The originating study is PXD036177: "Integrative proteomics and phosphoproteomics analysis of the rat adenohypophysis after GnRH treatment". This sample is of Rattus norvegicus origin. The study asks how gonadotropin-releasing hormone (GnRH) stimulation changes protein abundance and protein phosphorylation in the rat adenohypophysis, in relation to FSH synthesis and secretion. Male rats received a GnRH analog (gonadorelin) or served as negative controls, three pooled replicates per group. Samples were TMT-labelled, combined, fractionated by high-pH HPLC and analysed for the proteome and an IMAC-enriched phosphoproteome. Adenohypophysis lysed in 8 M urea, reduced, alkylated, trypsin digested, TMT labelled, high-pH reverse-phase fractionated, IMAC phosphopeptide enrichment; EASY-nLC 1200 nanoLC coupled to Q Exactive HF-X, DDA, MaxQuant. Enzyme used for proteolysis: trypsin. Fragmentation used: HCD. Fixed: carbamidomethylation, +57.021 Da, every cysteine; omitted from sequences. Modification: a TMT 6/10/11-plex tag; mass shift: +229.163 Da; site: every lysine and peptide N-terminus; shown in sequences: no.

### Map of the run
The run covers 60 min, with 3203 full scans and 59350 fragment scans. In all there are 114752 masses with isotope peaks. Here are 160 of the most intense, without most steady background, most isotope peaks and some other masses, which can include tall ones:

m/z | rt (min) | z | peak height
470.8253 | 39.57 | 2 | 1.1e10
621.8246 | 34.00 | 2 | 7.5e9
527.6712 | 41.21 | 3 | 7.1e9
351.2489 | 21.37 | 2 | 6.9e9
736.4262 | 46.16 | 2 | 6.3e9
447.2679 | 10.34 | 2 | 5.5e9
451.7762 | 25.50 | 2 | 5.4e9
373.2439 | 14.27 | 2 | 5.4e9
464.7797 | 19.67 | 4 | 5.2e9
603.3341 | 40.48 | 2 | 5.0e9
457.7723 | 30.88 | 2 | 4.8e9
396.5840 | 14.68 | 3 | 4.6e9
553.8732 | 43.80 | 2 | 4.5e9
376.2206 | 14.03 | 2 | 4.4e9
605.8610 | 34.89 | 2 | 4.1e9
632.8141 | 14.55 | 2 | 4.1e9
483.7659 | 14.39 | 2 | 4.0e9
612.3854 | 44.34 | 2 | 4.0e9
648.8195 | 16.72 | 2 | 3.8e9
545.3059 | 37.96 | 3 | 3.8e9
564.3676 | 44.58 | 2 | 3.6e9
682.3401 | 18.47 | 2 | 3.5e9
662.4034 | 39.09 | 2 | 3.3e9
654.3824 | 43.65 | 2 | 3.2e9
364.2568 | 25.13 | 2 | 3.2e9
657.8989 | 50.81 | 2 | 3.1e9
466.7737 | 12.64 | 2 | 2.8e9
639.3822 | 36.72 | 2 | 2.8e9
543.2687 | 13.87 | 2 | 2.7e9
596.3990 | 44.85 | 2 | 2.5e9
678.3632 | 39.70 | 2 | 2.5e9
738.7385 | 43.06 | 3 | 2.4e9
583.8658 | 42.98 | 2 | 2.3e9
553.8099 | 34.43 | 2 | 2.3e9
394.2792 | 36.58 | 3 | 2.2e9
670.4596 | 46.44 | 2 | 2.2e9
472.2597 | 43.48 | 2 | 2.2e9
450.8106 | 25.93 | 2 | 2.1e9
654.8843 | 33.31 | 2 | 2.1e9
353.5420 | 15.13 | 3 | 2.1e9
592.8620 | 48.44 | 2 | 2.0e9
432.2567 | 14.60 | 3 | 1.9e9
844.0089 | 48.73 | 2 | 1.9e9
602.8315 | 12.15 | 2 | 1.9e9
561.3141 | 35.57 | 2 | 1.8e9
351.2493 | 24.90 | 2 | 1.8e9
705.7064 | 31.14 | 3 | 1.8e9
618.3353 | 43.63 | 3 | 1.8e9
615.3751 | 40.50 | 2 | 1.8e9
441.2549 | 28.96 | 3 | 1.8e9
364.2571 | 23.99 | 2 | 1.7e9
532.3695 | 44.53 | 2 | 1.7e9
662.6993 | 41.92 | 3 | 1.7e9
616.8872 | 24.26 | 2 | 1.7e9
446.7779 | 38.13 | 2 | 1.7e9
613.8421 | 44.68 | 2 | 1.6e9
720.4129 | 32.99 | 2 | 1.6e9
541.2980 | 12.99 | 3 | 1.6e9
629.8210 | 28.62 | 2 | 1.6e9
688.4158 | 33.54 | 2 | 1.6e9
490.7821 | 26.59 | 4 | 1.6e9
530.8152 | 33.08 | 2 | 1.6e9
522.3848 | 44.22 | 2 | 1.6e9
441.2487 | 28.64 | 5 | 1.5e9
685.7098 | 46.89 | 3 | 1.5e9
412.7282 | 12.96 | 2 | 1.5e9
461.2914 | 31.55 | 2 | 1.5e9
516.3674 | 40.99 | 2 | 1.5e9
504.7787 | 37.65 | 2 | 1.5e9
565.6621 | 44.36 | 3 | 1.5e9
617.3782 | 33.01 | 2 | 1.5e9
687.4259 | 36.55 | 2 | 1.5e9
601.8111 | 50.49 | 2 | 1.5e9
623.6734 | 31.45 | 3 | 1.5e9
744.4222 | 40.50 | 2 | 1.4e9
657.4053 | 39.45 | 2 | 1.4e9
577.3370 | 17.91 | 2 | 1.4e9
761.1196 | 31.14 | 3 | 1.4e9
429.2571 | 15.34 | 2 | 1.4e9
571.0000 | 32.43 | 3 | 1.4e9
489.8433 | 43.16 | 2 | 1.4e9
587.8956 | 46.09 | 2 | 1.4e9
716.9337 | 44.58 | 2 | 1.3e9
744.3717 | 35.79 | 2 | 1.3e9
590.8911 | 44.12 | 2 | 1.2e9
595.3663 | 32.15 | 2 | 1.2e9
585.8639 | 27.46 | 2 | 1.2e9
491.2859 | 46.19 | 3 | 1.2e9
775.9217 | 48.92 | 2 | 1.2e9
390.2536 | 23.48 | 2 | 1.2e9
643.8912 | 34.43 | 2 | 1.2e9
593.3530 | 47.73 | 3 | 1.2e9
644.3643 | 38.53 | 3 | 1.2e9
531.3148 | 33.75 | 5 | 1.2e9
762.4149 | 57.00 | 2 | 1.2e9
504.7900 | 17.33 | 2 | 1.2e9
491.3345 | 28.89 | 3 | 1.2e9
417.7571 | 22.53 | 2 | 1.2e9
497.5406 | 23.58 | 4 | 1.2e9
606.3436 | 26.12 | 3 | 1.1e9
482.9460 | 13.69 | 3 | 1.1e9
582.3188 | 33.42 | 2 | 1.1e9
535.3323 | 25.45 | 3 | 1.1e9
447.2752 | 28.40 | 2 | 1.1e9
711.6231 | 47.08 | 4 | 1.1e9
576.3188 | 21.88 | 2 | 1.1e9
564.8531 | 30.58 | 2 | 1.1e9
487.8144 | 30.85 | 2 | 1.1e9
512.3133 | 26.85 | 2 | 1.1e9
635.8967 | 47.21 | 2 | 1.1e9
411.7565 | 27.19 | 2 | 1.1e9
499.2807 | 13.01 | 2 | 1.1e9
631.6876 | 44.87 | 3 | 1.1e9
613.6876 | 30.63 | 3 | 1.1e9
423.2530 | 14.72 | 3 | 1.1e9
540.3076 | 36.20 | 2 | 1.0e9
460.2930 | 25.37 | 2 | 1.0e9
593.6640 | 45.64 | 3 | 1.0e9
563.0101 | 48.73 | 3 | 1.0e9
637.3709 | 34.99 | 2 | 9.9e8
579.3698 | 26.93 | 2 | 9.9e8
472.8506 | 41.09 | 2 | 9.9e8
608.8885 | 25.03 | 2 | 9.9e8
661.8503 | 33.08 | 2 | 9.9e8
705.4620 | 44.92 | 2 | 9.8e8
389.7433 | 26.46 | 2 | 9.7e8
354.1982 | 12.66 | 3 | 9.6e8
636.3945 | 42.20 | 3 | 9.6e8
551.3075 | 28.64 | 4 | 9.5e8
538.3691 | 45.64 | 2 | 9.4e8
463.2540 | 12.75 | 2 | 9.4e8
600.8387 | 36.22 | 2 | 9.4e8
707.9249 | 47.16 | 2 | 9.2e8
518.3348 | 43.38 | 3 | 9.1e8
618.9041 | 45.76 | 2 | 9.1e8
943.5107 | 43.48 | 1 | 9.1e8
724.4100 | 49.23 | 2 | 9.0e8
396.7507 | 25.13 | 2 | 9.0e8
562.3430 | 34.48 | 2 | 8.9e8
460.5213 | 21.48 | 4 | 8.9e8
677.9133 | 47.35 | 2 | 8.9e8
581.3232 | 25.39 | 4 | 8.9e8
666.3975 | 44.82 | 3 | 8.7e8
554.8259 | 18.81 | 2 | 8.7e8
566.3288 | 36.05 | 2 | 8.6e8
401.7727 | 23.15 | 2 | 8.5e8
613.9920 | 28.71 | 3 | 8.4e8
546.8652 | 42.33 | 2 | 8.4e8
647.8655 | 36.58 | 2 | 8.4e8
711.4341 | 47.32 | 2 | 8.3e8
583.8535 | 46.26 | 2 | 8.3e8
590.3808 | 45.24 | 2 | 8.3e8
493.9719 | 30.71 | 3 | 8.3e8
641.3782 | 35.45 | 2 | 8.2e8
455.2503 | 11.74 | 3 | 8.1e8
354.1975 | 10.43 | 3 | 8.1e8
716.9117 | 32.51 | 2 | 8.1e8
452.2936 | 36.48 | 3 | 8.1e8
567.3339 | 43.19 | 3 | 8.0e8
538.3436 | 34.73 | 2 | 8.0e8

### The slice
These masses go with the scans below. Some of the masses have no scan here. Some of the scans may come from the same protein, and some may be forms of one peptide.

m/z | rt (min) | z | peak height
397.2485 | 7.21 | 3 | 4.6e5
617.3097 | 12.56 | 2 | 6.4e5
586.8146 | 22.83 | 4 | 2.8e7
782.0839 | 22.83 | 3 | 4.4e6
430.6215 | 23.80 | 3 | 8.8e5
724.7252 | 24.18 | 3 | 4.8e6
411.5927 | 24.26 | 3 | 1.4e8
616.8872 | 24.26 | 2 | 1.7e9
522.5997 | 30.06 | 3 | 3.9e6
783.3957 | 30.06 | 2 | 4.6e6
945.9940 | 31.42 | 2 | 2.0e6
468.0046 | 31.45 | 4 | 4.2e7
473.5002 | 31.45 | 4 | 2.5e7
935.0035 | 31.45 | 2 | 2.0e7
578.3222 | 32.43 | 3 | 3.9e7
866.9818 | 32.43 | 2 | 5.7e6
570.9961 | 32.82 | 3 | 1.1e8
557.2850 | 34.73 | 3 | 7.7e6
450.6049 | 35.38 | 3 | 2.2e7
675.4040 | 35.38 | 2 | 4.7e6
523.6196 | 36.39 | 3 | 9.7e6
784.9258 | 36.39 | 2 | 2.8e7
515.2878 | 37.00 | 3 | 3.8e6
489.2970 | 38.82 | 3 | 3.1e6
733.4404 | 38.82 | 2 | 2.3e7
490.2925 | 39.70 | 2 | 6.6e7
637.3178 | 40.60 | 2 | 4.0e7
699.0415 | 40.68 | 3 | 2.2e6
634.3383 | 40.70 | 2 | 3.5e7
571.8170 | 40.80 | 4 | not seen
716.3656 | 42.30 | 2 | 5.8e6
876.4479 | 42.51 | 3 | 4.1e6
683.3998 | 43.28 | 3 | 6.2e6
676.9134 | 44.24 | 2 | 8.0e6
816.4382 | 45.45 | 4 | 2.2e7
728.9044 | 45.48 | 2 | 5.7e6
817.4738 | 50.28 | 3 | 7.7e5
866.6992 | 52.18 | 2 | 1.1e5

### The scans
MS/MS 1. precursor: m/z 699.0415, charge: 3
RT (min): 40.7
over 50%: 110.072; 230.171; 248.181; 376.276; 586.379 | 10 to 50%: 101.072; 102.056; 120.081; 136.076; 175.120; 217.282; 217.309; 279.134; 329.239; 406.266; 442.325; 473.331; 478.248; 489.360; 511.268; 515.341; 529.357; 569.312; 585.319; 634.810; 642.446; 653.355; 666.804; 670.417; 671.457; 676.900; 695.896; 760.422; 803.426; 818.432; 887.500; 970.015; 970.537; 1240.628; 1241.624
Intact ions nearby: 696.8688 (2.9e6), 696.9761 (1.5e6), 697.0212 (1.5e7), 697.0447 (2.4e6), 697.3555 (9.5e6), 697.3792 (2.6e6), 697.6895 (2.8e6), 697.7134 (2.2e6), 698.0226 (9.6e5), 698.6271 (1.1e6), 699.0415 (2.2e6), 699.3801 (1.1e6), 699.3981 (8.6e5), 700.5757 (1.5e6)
What each peak is: none
Putative IDs: no confident match

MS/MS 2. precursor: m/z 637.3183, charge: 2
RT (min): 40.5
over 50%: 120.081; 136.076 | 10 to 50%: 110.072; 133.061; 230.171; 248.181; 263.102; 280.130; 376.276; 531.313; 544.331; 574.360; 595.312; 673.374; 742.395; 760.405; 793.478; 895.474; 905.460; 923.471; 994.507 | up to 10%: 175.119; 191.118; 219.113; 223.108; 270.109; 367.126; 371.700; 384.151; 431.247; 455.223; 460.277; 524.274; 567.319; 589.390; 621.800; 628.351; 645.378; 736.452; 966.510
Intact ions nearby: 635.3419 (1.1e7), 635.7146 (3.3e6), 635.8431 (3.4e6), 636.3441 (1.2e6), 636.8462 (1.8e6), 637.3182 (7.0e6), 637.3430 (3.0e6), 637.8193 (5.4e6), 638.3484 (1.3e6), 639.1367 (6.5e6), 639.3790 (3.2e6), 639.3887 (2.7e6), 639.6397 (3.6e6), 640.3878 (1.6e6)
What each peak is: 133.061: y1 +N; 280.130: y2 +F; 431.247: b2 +NS; 544.331: b3 +L; 673.374: b4 +E; 760.405: b5 +S; 923.471: b6 +Y; 994.507: b7 +A; 263.102: y2-NH3; 742.395: b5-H2O; 905.460: b6-H2O; 645.378: a4; 895.474: a6; 966.510: a7; 191.118: internal AF-CO; 219.113: internal AF; 120.081: immonium F; 136.076: immonium Y; 230.171: cleaved tag
Putative IDs:
1) NSLESYAFN, 99%
Protein: Heat shock cognate 71 kDa protein (Hspa8, P63018)

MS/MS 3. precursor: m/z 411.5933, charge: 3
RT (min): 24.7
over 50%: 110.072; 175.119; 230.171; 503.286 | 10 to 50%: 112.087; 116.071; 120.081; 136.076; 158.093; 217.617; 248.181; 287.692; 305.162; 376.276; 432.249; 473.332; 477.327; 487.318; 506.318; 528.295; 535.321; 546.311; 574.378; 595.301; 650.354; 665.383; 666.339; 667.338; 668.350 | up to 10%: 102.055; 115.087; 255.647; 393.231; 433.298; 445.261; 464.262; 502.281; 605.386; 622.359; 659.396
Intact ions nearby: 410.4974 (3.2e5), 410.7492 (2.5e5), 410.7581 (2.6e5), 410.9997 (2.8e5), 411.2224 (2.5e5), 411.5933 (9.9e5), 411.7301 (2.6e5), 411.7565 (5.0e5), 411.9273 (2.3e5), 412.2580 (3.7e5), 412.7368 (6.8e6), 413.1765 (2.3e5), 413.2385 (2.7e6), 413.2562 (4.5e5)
What each peak is: 376.276: y1 +K; 477.327: y2 +T; 574.378: y3 +P; 287.692: y3(2+); 445.261: b2 +NT; 546.311: b3 +T; 659.396: b4 +I; 528.295: b3-H2O; 230.171: cleaved tag
Putative IDs:
1) NTTIPTK, 95%
Protein: Heat shock cognate 71 kDa protein (Hspa8, P63018) (or a close relative)

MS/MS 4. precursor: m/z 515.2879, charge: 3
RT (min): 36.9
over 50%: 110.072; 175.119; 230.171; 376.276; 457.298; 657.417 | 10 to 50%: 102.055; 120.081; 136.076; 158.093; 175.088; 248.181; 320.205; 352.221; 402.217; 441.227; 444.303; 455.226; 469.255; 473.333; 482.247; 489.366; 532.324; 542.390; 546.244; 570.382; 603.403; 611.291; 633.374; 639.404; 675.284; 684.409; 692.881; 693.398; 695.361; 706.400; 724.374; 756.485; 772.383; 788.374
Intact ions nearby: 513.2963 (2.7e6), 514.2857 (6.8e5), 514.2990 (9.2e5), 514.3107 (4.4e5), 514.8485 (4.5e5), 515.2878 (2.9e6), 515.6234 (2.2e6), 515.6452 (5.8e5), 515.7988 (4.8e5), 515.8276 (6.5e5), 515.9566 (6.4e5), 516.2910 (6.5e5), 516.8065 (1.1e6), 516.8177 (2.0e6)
What each peak is: 175.119: y1 +R; 546.244: y4 +M[+15.9949]SH; 675.284: y5 +E; 788.374: y6 +L; 457.298: b3 +GLG; 570.382: b4 +I; 657.417: b5 +S; 756.485: b6 +V; 158.093: y1-NH3; 482.247: y4-CH4SO; 611.291: y5-CH4SO; 724.374: y6-CH4SO; 639.404: b5-H2O; 542.390: a4; 102.055: immonium E; 110.072: immonium H; 230.171: cleaved tag
Putative IDs:
1) GLGISVLEM[+15.9949]SHR, 99%
Protein: Phosphoserine aminotransferase (Psat1, A0A0G2KAC0)

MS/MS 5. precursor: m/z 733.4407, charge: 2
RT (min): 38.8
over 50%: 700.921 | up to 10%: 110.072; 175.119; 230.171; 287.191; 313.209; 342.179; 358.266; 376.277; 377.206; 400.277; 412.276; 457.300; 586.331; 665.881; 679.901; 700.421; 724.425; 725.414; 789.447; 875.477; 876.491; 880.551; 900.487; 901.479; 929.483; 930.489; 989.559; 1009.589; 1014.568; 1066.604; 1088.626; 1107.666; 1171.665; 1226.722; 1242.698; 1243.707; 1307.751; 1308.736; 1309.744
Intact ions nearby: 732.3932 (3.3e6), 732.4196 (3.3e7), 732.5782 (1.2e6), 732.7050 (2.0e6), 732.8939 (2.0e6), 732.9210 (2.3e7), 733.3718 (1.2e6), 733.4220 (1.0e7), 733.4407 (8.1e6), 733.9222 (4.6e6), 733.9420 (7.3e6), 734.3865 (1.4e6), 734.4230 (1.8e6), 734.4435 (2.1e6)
What each peak is: 175.119: y1 +R; 586.331: y6; 1009.589: y10; 1066.604: y11 +G; 287.191: b1 +G; 400.277: b2 +L; 457.300: b3 +G; 880.551: b7; 1107.666: b10 +GVA; 342.179: y3-NH3; 724.425: precursor-H2O(2+); 230.171: cleaved tag
Putative IDs:
1) GLGPNLVGVAPSR, 90%
Protein: Solute carrier family 25 member 36 (Slc25a36, D4ACN9)

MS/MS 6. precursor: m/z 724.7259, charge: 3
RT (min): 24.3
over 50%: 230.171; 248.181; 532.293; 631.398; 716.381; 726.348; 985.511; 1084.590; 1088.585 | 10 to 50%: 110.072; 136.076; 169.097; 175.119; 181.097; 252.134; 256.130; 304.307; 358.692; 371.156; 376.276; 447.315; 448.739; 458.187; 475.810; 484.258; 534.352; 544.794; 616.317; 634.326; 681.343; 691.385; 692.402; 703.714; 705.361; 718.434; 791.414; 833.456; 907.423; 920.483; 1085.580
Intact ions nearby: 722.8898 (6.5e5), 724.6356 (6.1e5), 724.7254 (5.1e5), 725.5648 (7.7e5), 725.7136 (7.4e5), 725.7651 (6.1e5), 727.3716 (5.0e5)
What each peak is: 376.276: y1 +K; 447.315: y2 +A; 534.352: y3 +S; 631.398: y4 +P; 718.434: y5 +S; 833.456: y6 +D; 920.483: y7 +S; 1088.585: y9 +PA; 544.794: y9(2+); 532.293: b3 +SSQ; 716.381: b5 +PS; 985.511: b8 +PTA; 1084.590: b9 +V; 169.097: internal PA; 256.130: internal PAS; 371.156: internal PASD; 458.187: internal PASDS; 230.171: cleaved tag
Putative IDs:
1) SSQPSPTAVPASDSPSAK, 99%
Protein: MAP7 domain-containing protein 1 (Map7d1, A0A8I5ZM56)

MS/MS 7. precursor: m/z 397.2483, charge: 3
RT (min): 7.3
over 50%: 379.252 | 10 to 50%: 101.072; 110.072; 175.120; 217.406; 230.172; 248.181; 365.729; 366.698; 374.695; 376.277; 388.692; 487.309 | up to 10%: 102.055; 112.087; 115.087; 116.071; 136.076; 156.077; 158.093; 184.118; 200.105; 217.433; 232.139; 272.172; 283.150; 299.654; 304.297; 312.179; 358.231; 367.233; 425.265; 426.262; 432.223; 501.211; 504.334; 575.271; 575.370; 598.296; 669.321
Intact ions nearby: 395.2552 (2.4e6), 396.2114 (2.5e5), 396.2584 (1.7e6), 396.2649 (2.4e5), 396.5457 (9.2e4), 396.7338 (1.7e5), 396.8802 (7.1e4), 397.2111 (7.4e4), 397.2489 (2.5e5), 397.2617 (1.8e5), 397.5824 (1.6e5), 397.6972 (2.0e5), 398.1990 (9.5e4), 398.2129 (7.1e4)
What each peak is: none
Putative IDs: no peptide assigned

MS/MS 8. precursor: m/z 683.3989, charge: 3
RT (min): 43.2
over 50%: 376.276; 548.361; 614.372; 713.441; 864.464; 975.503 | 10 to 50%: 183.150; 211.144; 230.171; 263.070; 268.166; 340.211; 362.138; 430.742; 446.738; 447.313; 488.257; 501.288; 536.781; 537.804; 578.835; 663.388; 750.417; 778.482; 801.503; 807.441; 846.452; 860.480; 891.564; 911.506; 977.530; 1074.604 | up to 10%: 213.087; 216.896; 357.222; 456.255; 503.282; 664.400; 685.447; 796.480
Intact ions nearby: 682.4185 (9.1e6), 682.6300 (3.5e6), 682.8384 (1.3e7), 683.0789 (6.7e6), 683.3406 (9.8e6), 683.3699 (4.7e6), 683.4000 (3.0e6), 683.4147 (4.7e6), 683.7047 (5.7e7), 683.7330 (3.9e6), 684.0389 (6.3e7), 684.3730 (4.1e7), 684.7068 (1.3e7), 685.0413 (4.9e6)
What each peak is: 376.276: y1 +K; 801.503: y6; 446.738: b6(2+); 503.282: b7(2+) +L; 230.171: cleaved tag
Putative IDs:
1) GEPHLELLEPATVGK, 70%
Protein: RNA pseudouridine synthase domain containing 2 (Rpusd2, D4ACD4), if the peptide is right
Another precursor seems to contribute: GVDIVM[+15.9949]DPLGGSDTAK (3+, m/z 683.70): 447.313: y2; 501.288: b3; 548.361: y3; 614.372: b4; 663.388: y4; 713.441: b5; 750.417: y5; 807.441: y6; 860.480: b6; 864.464: y7; 975.503: b7; 1074.604: y9

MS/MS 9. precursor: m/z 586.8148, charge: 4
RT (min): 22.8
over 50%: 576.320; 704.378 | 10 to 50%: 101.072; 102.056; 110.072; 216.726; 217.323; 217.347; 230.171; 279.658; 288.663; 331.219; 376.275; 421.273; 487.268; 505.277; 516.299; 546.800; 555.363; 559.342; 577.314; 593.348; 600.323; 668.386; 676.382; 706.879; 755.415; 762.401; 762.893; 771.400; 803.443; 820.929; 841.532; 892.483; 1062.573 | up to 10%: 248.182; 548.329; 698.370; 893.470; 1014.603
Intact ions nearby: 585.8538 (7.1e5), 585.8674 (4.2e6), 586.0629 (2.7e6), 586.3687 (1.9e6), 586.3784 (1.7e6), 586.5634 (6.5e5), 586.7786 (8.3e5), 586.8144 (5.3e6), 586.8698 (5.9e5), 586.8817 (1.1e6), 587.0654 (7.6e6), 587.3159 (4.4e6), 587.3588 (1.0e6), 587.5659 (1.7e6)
What each peak is: 376.275: y1 +K; 668.386: y3 +YE; 755.415: y4 +S; 892.483: y5 +H; 1062.573: y7 +GL; 600.323: y8(2+) +H; 706.879: y11(2+) +GGV; 771.400: y12(2+) +E; 820.929: y13(2+) +V; 331.219: b1 +T; 505.277: b3 +SS; 576.320: b4 +A; 704.378: b5 +Q; 803.443: b6 +V; 698.370: y11-NH3(2+); 762.401: y12-H2O(2+); 762.893: y12-NH3(2+); 487.268: b3-H2O; 676.382: a5; 101.072: immonium Q; 102.056: immonium E; 110.072: immonium H; 230.171: cleaved tag
Putative IDs:
1) TSSAQVEGGVHGLHSYEK, 99%
Protein: Inosine-5'-monophosphate dehydrogenase 2 (Impdh2, E9PU28)

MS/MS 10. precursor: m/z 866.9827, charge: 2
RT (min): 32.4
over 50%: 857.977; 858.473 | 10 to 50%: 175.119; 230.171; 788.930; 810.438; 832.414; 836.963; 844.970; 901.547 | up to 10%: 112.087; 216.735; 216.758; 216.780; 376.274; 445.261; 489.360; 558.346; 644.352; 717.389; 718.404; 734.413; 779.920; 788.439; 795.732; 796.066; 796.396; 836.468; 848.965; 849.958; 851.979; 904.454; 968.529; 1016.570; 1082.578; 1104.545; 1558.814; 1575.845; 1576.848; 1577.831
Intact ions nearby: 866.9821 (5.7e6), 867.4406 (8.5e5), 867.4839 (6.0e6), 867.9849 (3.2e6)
What each peak is: none
Putative IDs: unassigned

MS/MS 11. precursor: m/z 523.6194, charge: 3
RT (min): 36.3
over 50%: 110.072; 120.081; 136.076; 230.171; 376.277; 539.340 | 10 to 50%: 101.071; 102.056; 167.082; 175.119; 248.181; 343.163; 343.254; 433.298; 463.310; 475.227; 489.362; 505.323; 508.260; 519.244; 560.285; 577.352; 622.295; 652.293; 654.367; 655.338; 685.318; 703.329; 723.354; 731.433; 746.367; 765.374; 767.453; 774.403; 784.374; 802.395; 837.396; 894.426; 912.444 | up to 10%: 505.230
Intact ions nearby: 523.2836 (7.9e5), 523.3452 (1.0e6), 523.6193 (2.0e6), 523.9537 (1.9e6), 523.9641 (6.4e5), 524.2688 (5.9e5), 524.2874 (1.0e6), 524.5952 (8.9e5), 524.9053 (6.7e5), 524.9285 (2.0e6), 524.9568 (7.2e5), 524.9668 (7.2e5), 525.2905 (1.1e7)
What each peak is: 376.277: y1 +K; 539.340: y2 +Y; 654.367: y3 +D; 767.453: y4 +L; 519.244: b2 +EC; 703.329: b4 +PS; 802.395: b5 +V; 685.318: b4-H2O; 774.403: a5; 102.056: immonium E; 136.076: immonium Y; 230.171: cleaved tag
Putative IDs:
1) ECPSVLDYK, 99%
Protein: Phosphoserine aminotransferase (Psat1, A0A0G2KAC0)

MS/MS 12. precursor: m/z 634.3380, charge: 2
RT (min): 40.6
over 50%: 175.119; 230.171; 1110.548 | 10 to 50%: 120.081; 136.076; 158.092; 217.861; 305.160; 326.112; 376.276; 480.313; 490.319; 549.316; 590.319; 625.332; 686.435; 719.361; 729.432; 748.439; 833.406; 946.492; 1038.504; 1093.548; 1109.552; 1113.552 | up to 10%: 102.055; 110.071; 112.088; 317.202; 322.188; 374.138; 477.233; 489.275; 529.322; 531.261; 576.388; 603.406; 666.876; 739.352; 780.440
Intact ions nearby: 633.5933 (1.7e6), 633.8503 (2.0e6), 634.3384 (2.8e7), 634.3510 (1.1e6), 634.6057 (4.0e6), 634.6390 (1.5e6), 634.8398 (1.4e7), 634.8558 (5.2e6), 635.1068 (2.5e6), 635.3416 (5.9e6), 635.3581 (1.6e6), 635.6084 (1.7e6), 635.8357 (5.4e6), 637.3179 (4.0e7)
What each peak is: 175.119: y1 +R; 322.188: y2 +F; 549.316: y4 +NI; 317.202: b1 +S; 477.233: b2 +C; 590.319: b3 +I; 719.361: b4 +E; 833.406: b5 +N; 946.492: b6 +I; 1093.548: b7 +F; 158.092: y1-NH3; 305.160: y2-NH3; 625.332: precursor-H2O(2+); 102.055: immonium E; 112.088: immonium R-NH3; 120.081: immonium F; 230.171: cleaved tag
Putative IDs:
1) SCIENIFR, 99%
Protein: Inositol-3-phosphate synthase 1 (Isyna1, Q6AYK3)

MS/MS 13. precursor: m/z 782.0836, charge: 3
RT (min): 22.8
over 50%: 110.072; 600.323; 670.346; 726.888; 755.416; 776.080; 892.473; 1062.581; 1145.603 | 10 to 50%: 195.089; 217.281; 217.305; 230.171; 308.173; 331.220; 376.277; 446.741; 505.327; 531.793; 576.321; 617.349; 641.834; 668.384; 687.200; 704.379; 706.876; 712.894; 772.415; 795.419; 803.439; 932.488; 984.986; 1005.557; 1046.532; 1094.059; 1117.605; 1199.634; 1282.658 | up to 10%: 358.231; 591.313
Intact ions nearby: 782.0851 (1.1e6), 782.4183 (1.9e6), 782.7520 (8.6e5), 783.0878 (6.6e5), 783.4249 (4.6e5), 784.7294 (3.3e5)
The same neutral mass as scan 9, in a different charge state and at about the same time. The peaks in common include that scan's b5, y1, y3, y4, y5, y7, y8(2+) and y11(2+).
What each peak is: 376.277: y1 +K; 668.384: y3 +YE; 755.416: y4 +S; 892.473: y5 +H; 446.741: y5(2+); 1005.557: y6 +L; 1062.581: y7 +G; 531.793: y7(2+); 1199.634: y8 +H; 600.323: y8(2+); 706.876: y11(2+) +GGV; 331.220: b1 +T; 576.321: b4 +SSA; 704.379: b5 +Q; 932.488: b7 +VE; 1046.532: b9 +GG; 1145.603: b10 +V; 1282.658: b11 +H; 641.834: b11(2+); 670.346: b12(2+) +G; 726.888: b13(2+) +L; 795.419: b14(2+) +H; 984.986: b17(2+) +SYE; 591.313: y8-H2O(2+); 1117.605: a10; 776.080: precursor-H2O(3+); 195.089: internal HG; 308.173: internal HGL; 110.072: immonium H; 230.171: cleaved tag
Putative IDs:
1) TSSAQVEGGVHGLHSYEK, 99%
Protein: Inosine-5'-monophosphate dehydrogenase 2 (Impdh2, E9PU28)

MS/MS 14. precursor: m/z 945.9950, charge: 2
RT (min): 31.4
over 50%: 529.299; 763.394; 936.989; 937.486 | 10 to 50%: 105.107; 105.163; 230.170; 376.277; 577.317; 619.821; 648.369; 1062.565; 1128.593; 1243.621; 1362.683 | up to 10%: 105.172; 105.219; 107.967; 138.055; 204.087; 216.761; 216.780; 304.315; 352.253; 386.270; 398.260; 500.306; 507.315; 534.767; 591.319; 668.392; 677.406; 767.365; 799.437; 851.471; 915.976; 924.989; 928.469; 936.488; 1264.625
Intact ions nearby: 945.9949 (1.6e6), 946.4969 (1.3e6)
What each peak is: none
Putative IDs: none found

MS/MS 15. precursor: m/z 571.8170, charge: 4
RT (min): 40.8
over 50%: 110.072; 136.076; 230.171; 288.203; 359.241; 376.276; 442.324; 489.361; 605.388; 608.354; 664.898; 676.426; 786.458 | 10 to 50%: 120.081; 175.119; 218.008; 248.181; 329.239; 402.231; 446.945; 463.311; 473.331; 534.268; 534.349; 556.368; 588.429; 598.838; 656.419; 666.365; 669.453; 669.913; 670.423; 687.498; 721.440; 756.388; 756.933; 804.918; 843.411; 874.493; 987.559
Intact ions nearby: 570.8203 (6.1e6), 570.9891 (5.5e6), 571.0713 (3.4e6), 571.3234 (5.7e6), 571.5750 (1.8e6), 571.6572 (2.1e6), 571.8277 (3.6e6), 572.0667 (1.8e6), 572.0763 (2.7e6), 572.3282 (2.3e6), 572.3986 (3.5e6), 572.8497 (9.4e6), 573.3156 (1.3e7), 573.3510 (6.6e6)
What each peak is: 376.276: y1 +K; 489.361: y2 +I; 588.429: y3 +V; 687.498: y4 +V; 598.838: y8(2+); 756.388: y11(2+) +GEE; 804.918: y12(2+) +P; 329.239: b1 +V; 442.324: b2 +L; 605.388: b3 +Y; 676.426: b4 +A; 110.072: immonium H; 136.076: immonium Y; 230.171: cleaved tag
Putative IDs:
1) VLYAPGEEPDHCVVIK, 99%
Protein: Inositol-3-phosphate synthase 1 (Isyna1, Q6AYK3)

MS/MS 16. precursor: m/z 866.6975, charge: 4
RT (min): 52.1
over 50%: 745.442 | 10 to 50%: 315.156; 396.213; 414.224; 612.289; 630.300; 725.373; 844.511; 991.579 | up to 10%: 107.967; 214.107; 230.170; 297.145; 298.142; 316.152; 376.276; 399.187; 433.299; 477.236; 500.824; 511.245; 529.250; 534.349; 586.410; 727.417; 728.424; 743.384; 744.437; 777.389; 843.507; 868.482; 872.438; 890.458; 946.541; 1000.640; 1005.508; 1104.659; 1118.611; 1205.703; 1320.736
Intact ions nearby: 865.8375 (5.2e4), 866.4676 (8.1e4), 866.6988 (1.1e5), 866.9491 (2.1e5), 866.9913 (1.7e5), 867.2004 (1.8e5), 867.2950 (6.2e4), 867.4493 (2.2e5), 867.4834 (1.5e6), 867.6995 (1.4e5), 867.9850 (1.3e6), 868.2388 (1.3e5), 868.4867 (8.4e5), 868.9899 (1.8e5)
What each peak is: 376.276: y1 +K; 433.299: y2 +G; 946.541: y7; 777.389: b5; 1005.508: b7 +LD; 1118.611: b8 +L; 744.437: y5-H2O; 745.442: y5-NH3; 298.142: internal IDS-H2O; 316.152: internal IDS; 230.170: cleaved tag
Putative IDs:
1) ESLSMLDLCEGDLAPGLIDSTAPSSELGK, 60%
Protein: RNA pseudouridine synthase domain containing 2 (Rpusd2, D4ACD4), if the peptide is right

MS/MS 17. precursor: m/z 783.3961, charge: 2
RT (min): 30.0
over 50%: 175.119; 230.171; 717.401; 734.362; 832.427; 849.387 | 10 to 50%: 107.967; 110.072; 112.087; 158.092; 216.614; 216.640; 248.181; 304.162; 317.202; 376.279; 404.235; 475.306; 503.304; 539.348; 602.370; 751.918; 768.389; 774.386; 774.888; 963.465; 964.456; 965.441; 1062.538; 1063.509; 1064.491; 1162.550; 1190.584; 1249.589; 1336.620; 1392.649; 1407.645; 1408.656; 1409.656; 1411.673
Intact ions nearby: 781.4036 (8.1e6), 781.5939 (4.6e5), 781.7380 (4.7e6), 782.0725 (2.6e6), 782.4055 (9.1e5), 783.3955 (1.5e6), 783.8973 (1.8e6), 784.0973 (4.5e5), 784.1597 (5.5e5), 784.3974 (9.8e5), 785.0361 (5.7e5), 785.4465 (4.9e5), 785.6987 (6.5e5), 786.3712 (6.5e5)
What each peak is: 175.119: y1 +R; 734.362: y6; 849.387: y7 +D; 1162.550: y10 +VVD; 1249.589: y11 +S; 317.202: b1 +S; 404.235: b2 +S; 503.304: b3 +V; 602.370: b4 +V; 717.401: b5 +D; 832.427: b6 +D; 963.465: b7 +M; 1062.538: b8 +V; 1190.584: b9 +Q; 158.092: y1-NH3; 475.306: a3; 774.386: precursor-H2O(2+); 774.888: precursor-NH3(2+); 112.087: immonium R-NH3; 230.171: cleaved tag
Putative IDs:
1) SSVVDDMVQSNR, 99%
Protein: Inositol-3-phosphate synthase 1 (Isyna1, Q6AYK3)

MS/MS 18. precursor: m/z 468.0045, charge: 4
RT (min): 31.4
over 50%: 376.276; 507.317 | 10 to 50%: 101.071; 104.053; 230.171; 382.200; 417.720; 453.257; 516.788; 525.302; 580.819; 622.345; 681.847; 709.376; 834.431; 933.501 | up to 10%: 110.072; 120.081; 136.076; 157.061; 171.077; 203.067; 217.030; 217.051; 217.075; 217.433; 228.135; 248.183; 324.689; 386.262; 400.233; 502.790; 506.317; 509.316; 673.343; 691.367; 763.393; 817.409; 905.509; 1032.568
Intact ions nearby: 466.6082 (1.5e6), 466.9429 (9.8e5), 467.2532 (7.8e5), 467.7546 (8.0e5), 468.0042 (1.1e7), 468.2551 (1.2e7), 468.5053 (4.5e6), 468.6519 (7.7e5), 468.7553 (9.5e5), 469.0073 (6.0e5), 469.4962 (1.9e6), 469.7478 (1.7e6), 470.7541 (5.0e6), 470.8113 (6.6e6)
What each peak is: 376.276: y1 +K; 507.317: y2 +M; 622.345: y3 +D; 709.376: y4 +S; 324.689: b3(2+) +RFD; 763.393: b4 +D; 382.200: b4(2+); 834.431: b5 +A; 417.720: b5(2+); 933.501: b6 +V; 1032.568: b7 +V; 516.788: b7(2+); 580.819: b8(2+) +Q; 681.847: b10(2+) +SD; 691.367: y4-H2O; 817.409: b5-NH3; 905.509: a6; 203.067: internal SD; 228.135: internal VQ; 101.071: immonium Q; 104.053: immonium M; 120.081: immonium F; 230.171: cleaved tag
Putative IDs:
1) RFDDAVVQSDMK, 99%
Protein: Heat shock cognate 71 kDa protein (Hspa8, P63018)

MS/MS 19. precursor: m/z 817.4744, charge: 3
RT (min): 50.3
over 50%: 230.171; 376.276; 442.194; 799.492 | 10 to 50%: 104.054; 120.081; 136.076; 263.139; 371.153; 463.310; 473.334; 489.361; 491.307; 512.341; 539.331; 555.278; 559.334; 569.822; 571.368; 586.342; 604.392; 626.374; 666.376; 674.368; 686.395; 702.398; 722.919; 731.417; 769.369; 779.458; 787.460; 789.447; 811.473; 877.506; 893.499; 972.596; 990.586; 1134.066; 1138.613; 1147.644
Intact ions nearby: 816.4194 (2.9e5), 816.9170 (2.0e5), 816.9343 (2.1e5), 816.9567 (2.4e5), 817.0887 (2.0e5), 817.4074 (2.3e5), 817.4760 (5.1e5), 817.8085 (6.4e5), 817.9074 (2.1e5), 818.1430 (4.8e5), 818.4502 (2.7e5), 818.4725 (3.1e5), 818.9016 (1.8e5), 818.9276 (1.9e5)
What each peak is: 376.276: y1 +K; 491.307: y2 +D; 604.392: y3 +L; 893.499: y5 +SW[+15.9949]; 571.368: b3 +ILD; 666.376: b7(2+); 722.919: b8(2+) +I; 779.458: b9(2+) +I; 789.447: y4-NH3; 811.473: precursor-H2O(3+); 230.171: cleaved tag
Putative IDs:
1) ILDKCNEIISW[+15.9949]LDK, 65%
Protein: Heat shock cognate 71 kDa protein (Hspa8, P63018), if the peptide is right

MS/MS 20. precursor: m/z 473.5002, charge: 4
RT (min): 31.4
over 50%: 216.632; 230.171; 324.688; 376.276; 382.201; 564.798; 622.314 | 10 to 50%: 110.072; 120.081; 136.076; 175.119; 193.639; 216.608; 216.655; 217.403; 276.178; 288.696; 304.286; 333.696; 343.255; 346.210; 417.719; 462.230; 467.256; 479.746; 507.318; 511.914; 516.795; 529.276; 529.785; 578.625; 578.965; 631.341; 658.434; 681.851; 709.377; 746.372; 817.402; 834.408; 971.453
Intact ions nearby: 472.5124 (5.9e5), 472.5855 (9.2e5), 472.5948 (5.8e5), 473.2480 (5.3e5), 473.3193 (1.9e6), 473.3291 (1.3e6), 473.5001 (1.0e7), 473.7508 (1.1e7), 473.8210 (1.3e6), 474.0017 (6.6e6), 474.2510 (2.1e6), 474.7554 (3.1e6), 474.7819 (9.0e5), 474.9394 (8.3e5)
Relative to scan 18, this peptide measures about 21.98 Da heavier. Recurring here: that scan's b3(2+), b4(2+), b5(2+), y1 and y2.
What each peak is: 376.276: y1 +K; 507.318: y2 +M; 479.746: y6(2+); 529.276: y7(2+) +V; 564.798: y8(2+) +A; 622.314: y9(2+) +D; 193.639: b1(2+) +R; 324.688: b3(2+) +FD; 382.201: b4(2+) +D; 417.719: b5(2+) +A; 467.256: b6(2+) +V; 631.341: b3-NH3; 746.372: b4-NH3; 817.402: b5-NH3; 120.081: immonium F; 230.171: cleaved tag
Putative IDs:
1) RFDDAVVQSDMK with a sodium ion in place of a proton (+21.982 Da) (unlocalised), 90%
Protein: Heat shock cognate 71 kDa protein (Hspa8, P63018)

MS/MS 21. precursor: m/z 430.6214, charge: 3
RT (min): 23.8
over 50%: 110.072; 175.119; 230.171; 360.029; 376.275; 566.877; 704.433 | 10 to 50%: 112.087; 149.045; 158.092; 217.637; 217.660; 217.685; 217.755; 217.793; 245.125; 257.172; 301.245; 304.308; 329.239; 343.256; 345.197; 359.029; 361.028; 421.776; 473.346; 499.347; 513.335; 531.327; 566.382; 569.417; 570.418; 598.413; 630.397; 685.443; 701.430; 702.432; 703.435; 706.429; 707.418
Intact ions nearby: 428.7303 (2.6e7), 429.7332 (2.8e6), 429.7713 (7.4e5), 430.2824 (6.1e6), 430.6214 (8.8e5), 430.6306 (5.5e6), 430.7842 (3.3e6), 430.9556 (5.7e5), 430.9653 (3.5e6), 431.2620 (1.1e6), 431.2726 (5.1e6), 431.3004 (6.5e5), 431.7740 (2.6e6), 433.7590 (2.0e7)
What each peak is: 376.275: y1 +K; 513.335: y2 +H; 257.172: y2(2+); 343.256: b1 +L; 569.417: b3 +LL; 110.072: immonium H; 230.171: cleaved tag
Putative IDs:
1) LLLAHHK, 50%
Protein: Exportin-6 (Xpo6, A6I931), if the peptide is right

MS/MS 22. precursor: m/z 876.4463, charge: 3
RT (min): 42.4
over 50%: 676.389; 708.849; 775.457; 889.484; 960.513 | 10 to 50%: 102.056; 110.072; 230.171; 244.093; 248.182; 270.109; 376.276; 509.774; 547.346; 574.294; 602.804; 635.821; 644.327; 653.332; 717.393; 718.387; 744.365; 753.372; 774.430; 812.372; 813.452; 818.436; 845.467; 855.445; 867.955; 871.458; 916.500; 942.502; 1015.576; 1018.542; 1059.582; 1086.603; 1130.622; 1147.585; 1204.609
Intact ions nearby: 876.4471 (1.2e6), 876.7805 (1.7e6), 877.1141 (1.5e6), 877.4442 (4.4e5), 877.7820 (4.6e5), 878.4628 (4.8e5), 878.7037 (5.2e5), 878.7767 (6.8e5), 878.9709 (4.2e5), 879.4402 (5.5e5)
What each peak is: none
Putative IDs: no confident match

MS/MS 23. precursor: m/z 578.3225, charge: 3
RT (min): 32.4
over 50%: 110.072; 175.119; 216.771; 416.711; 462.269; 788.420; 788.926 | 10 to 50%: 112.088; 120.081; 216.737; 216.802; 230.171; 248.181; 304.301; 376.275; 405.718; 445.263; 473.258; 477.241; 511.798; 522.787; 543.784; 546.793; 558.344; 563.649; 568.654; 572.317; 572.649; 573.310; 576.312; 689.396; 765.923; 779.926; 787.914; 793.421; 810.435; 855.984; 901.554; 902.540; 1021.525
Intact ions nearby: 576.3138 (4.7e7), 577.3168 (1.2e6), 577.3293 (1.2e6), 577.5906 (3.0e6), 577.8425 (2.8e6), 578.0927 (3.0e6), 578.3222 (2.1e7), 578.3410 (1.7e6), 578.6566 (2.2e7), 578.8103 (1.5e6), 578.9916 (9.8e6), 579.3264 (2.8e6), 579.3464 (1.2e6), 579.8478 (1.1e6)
What each peak is: 175.119: y1 +R; 477.241: y5; 576.312: y6 +V; 689.396: y7 +L; 901.554: y9 +IV; 445.263: b2 +SQ; 558.344: b3 +I; 416.711: b5(2+) +HD[+21.9819]; 473.258: b6(2+) +I; 522.787: b7(2+) +V; 779.926: b13(2+); 1021.525: y10-NH3; 572.317: precursor-H2O(3+); 572.649: precursor-NH3(3+); 110.072: immonium H; 112.088: immonium R-NH3; 230.171: cleaved tag
Putative IDs:
1) SQIHDIVLVGGSTR and a sodium ion in place of a proton (+21.982 Da), position not fixed by the fragments, 90%
Protein: Heat shock cognate 71 kDa protein (Hspa8, P63018)

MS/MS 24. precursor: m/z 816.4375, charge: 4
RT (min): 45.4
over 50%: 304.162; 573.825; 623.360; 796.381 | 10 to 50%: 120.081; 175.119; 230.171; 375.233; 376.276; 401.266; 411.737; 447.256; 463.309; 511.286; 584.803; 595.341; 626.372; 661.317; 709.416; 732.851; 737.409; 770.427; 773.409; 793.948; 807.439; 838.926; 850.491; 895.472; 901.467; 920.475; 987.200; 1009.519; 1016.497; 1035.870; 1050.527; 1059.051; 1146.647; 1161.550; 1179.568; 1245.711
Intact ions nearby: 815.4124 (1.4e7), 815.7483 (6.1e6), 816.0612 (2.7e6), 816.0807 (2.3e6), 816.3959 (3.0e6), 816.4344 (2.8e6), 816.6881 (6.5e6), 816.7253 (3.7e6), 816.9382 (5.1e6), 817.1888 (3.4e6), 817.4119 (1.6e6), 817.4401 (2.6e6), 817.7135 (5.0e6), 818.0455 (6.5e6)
What each peak is: 175.119: y1 +R; 304.162: y2 +E; 661.317: y5 +LED; 732.851: y10(2+); 838.926: y12(2+) +LV; 895.472: y13(2+) +I; 1009.519: y15(2+) +PM; 1059.051: y16(2+) +V; 401.266: b3(2+) +VKD; 1146.647: b6 +TED; 573.825: b6(2+); 1245.711: b7 +V; 623.360: b7(2+); 737.409: b9(2+) +PM; 793.948: b10(2+) +I; 850.491: b11(2+) +L; 987.200: b20(3+); 230.171: cleaved tag
Putative IDs:
1) VKDTEDVPMILVGNKCDLEDER, 90%
Protein: Ras-related protein Rap-1A (Rap1a, P62836)

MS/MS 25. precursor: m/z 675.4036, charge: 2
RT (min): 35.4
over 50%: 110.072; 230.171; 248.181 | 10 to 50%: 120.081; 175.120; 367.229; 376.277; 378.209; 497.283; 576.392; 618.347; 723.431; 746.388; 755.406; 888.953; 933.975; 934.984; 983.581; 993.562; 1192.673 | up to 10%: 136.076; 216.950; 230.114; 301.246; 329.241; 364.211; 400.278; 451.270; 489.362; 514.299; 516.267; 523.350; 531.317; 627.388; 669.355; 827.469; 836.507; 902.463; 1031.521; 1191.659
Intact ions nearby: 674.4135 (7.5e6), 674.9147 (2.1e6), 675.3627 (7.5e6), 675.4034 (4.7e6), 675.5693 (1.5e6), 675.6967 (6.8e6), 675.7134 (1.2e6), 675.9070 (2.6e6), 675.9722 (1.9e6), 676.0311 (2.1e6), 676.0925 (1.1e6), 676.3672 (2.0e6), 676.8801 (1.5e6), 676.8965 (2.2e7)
What each peak is: 376.277: y1 +K; 523.350: y2 +F; 723.431: y4 +AE; 836.507: y5 +I; 983.581: y6 +F; 367.229: b1 +H; 514.299: b2 +F; 627.388: b3 +I; 827.469: b5 +AE; 110.072: immonium H; 120.081: immonium F; 230.171: cleaved tag
Putative IDs:
1) HFIAEFK, 98%
Protein: Heat shock cognate 71 kDa protein (Hspa8, P63018)

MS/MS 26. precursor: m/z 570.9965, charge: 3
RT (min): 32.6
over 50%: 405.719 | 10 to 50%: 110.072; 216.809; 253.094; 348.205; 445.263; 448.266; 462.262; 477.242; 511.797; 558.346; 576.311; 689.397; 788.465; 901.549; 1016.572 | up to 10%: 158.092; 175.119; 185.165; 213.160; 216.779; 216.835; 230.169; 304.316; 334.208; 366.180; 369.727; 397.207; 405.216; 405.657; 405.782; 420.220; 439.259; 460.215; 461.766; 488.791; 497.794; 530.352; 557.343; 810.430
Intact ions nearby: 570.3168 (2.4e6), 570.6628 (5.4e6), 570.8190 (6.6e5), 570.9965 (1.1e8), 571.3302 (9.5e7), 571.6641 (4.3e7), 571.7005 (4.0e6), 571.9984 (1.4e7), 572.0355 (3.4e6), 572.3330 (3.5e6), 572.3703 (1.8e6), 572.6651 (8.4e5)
Against scan 23, the neutral mass is about 21.98 Da lighter. Recurring here: that scan's b2, b3, y1, y5, y6, y7 and y9. Shifted by that mass, divided by the ion's charge: scan 23's b5(2+) to 405.719, b6(2+) to 462.262, b7(2+) to 511.797.
What each peak is: 175.119: y1 +R; 420.220: y4 +GST; 477.242: y5 +G; 576.311: y6 +V; 689.397: y7 +L; 788.465: y8 +V; 901.549: y9 +I; 1016.572: y10 +D; 445.263: b2 +SQ; 558.346: b3 +I; 348.205: b4(2+) +H; 810.430: b5 +D; 405.719: b5(2+); 462.262: b6(2+) +I; 511.797: b7(2+) +V; 158.092: y1-NH3; 460.215: y5-NH3; 397.207: b5-NH3(2+); 530.352: a3; 185.165: internal IV-CO; 213.160: internal IV; 253.094: internal HD; 366.180: internal IHD; 110.072: immonium H; 230.169: cleaved tag
Putative IDs:
1) SQIHDIVLVGGSTR, 99%
Protein: Heat shock cognate 71 kDa protein (Hspa8, P63018)

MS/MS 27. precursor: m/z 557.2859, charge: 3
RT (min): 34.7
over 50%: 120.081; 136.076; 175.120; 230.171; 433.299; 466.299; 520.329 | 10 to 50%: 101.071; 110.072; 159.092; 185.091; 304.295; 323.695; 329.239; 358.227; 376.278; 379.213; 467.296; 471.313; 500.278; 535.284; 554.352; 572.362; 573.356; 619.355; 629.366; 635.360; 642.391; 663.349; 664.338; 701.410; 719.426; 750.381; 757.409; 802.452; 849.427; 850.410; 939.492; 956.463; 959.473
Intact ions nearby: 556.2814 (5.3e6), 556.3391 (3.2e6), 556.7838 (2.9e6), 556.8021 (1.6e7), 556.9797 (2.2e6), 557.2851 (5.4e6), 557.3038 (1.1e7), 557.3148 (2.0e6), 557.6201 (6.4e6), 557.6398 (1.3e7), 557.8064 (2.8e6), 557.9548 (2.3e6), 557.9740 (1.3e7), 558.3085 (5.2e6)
What each peak is: 175.120: y1 +R; 329.239: b1 +V; 466.299: b2 +H; 629.366: b3 +Y; 757.409: b4 +Q; 379.213: b4(2+); 663.349: y5-CH4SO; 849.427: y6-CH4SO; 101.071: immonium Q; 110.072: immonium H; 136.076: immonium Y; 159.092: immonium W; 230.171: cleaved tag
Putative IDs:
1) VHYQWYLM[+15.9949]ER, 98%
Protein: NADH dehydrogenase [ubiquinone] 1 alpha subcomplex subunit 1 (Ndufa1_predicted, A6JMH9)

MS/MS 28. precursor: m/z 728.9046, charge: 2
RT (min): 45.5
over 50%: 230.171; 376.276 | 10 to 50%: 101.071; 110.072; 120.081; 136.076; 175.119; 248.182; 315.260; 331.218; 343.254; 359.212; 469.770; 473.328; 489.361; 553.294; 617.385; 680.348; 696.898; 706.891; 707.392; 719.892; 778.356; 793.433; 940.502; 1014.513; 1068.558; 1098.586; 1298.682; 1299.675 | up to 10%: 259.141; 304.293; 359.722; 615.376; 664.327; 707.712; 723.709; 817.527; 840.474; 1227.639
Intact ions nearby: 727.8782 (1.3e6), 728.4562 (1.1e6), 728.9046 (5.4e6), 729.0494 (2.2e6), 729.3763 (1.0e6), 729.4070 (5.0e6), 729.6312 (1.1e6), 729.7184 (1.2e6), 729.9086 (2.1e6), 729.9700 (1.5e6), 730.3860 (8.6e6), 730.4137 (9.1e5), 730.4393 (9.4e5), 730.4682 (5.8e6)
What each peak is: 175.119: y1 +R; 1098.586: y9; 359.212: b1 +E; 680.348: b4 +GTY; 793.433: b5 +L; 940.502: b6 +F; 1068.558: b7 +Q; 259.141: y2-NH3; 331.218: a1; 719.892: precursor-H2O(2+); 101.071: immonium Q; 120.081: immonium F; 136.076: immonium Y; 230.171: cleaved tag
Putative IDs:
1) EGTYLFQLTR, 99%
Protein: Kunitz-type protease inhibitor 1 (Spint1, F7ERY9)

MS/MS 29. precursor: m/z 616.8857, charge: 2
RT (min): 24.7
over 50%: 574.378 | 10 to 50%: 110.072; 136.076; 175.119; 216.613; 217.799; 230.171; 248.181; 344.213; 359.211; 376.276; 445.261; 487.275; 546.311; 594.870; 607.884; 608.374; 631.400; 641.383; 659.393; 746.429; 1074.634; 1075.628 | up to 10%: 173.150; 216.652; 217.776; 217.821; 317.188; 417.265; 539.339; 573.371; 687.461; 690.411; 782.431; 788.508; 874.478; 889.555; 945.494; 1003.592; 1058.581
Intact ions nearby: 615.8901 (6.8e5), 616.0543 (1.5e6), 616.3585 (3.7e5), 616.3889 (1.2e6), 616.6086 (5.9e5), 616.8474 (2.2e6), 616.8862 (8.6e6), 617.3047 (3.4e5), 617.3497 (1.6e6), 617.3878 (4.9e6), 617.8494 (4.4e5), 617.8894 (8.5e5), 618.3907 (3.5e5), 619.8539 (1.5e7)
The same neutral mass as scan 3, in a different charge state and at about the same time. The peaks in common include scan 3's b2, b3, b4, y1 and y3.
What each peak is: 376.276: y1 +K; 574.378: y3 +PT; 687.461: y4 +I; 788.508: y5 +T; 889.555: y6 +T; 344.213: b1 +N; 445.261: b2 +T; 546.311: b3 +T; 659.393: b4 +I; 641.383: b4-H2O; 417.265: a2; 631.400: a4; 607.884: precursor-H2O(2+); 608.374: precursor-NH3(2+); 230.171: cleaved tag
Putative IDs:
1) NTTIPTK, 99%
Protein: Heat shock cognate 71 kDa protein (Hspa8, P63018) (or a close relative)

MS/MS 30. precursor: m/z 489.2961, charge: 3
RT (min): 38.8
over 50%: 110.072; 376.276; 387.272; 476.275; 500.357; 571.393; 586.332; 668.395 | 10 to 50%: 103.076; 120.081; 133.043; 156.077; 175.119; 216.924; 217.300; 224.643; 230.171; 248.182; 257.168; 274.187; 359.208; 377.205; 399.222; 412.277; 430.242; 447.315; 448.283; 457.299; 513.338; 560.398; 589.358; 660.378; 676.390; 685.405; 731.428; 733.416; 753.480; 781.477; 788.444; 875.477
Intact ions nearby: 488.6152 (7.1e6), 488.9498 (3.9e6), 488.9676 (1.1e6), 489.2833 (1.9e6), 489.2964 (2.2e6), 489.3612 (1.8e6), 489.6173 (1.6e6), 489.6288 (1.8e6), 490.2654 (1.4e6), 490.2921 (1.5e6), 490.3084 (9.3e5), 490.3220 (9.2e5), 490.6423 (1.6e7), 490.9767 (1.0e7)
The same neutral mass as scan 5, in a different charge state and at about the same time. The peaks in common include scan 5's b3, y1 and y6.
What each peak is: 175.119: y1 +R; 359.208: y3 +PS; 430.242: y4 +A; 586.332: y6 +GV; 685.405: y7 +V; 457.299: b3 +GLG; 668.395: b5 +PN; 781.477: b6 +L; 753.480: a6; 230.171: cleaved tag
Putative IDs:
1) GLGPNLVGVAPSR, 99%
Protein: Solute carrier family 25 member 36 (Slc25a36, D4ACN9)
Another precursor seems to contribute: M[+15.9949]VLSGCAIIVR (3+, m/z 488.62): 274.187: y2; 387.272: y3; 476.275: b2; 500.357: y4; 571.393: y5; 589.358: b3; 676.390: b4; 731.428: y6; 733.416: b5; 788.444: y7; 875.477: y8

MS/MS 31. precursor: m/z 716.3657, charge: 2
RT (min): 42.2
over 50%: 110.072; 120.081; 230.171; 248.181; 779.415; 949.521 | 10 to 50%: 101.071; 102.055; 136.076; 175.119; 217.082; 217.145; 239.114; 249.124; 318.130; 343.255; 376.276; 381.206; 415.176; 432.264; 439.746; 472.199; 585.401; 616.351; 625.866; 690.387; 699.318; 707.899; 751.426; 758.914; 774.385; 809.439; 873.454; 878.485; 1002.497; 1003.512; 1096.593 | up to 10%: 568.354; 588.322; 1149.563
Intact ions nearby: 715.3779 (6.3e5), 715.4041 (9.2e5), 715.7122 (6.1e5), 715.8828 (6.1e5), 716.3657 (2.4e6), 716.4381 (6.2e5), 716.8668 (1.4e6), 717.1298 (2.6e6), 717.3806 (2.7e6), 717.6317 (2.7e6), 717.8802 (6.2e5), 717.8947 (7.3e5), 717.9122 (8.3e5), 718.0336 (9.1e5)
What each peak is: 432.264: b2 +TT; 616.351: b4 +PS; 779.415: b5 +Y; 878.485: b6 +V; 949.521: b7 +A; 1096.593: b8 +F; 102.055: y1-H2O; 217.082: y2-H2O; 318.130: y3-H2O; 249.124: internal FT; 120.081: immonium F; 136.076: immonium Y; 230.171: cleaved tag
Putative IDs:
1) TTPSYVAFTDT, 99%
Protein: Heat shock cognate 71 kDa protein (Hspa8, P63018) (or a close relative)

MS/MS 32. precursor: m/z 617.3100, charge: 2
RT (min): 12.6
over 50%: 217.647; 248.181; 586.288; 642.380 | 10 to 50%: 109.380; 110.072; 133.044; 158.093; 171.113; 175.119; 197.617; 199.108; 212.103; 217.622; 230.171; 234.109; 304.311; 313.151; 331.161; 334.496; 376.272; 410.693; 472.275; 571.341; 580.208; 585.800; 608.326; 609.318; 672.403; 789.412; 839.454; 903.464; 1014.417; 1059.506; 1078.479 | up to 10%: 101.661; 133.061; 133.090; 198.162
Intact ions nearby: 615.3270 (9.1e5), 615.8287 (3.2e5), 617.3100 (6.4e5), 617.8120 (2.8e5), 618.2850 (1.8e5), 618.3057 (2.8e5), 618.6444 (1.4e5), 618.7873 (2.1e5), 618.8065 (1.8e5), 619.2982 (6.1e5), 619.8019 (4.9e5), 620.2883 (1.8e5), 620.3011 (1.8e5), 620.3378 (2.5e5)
What each peak is: 133.061: y1 +N; 234.109: y2 +T; 331.161: y3 +P; 472.275: b2 +NQ; 571.341: b3 +V; 642.380: b4 +A; 789.412: b5 +M[+15.9949]; 903.464: b6 +N; 313.151: y3-H2O; 839.454: b6-CH4SO; 230.171: cleaved tag
Putative IDs:
1) NQVAM[+15.9949]NPTN, 99%
Protein: Heat shock cognate 71 kDa protein (Hspa8, P63018) (or a close relative)

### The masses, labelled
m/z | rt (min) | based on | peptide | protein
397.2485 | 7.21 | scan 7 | unlabelled | -
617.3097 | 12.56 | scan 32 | NQVAM[+15.9949]NPTN | Hspa8 (or a close relative)
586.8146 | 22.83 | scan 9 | TSSAQVEGGVHGLHSYEK | Impdh2
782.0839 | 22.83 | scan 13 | TSSAQVEGGVHGLHSYEK | Impdh2
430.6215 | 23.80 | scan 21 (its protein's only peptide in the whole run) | LLLAHHK (uncertain) | Xpo6, if the peptide is right (rests on one peptide)
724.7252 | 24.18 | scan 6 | SSQPSPTAVPASDSPSAK | Map7d1
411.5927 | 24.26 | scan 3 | NTTIPTK | Hspa8 (or a close relative)
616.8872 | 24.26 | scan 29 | NTTIPTK | Hspa8 (or a close relative)
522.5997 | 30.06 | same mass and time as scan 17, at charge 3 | SSVVDDMVQSNR | Isyna1
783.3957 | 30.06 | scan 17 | SSVVDDMVQSNR | Isyna1
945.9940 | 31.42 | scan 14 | unlabelled | -
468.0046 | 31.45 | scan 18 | RFDDAVVQSDMK | Hspa8
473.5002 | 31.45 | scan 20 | RFDDAVVQSDMK with a sodium ion in place of a proton (+21.982 Da) (unlocalised) | Hspa8
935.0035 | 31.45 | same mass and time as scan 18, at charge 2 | RFDDAVVQSDMK | Hspa8
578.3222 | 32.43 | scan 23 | SQIHDIVLVGGSTR plus a sodium ion in place of a proton (+21.982 Da), site not determined | Hspa8
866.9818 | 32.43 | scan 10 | unlabelled | -
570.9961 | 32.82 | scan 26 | SQIHDIVLVGGSTR | Hspa8
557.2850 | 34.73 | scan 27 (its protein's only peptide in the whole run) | VHYQWYLM[+15.9949]ER | NADH dehydrogenase [ubiquinone] 1 alpha subcomplex subunit 1 (A6JMH9) (rests on one peptide)
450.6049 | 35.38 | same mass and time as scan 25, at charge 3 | HFIAEFK | Hspa8
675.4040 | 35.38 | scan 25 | HFIAEFK | Hspa8
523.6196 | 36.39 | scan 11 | ECPSVLDYK | Psat1
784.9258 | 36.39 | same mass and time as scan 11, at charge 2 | ECPSVLDYK | Psat1
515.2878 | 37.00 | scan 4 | GLGISVLEM[+15.9949]SHR | Psat1
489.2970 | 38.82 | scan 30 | GLGPNLVGVAPSR | Slc25a36
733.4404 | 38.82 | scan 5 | GLGPNLVGVAPSR | Slc25a36
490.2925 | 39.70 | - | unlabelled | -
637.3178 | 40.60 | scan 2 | NSLESYAFN | Hspa8
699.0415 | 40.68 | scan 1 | unlabelled | -
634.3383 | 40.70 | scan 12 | SCIENIFR | Isyna1
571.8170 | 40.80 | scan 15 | VLYAPGEEPDHCVVIK | Isyna1
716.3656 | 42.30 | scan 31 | TTPSYVAFTDT | Hspa8 (or a close relative)
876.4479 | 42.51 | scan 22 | unlabelled | -
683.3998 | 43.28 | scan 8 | GEPHLELLEPATVGK (uncertain) | Rpusd2, if the peptide is right
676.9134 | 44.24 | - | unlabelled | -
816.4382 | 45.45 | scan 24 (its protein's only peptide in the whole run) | VKDTEDVPMILVGNKCDLEDER | Rap1a (rests on one peptide)
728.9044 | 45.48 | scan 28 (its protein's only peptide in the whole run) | EGTYLFQLTR | Spint1 (rests on one peptide)
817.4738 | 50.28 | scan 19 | ILDKCNEIISW[+15.9949]LDK (uncertain) | Hspa8, if the peptide is right
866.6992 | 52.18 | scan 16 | ESLSMLDLCEGDLAPGLIDSTAPSSELGK (uncertain) | Rpusd2, if the peptide is right

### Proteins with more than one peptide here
- Scans 2, 3, 18, 20, 23, 25, 26, 29, 31 and 32: 7 peptides of Heat shock cognate 71 kDa protein (Hspa8, P63018). These scans cover residues 37-47, 57-65, 77-88, 240-246, 329-342, 417-423 and 540-548 of its 646 residues. 3 of the peptides could also come from a close relative. Scan 19 may belong here too.
- Scans 4 and 11: 2 peptides of Phosphoserine aminotransferase (Psat1, A0A0G2KAC0). These scans cover residues 34-45 and 223-231 of its 370 residues.
- Scans 12, 15 and 17: 3 peptides of Inositol-3-phosphate synthase 1 (Isyna1, Q6AYK3). These scans cover residues 357-384 and 484-491 of its 557 residues.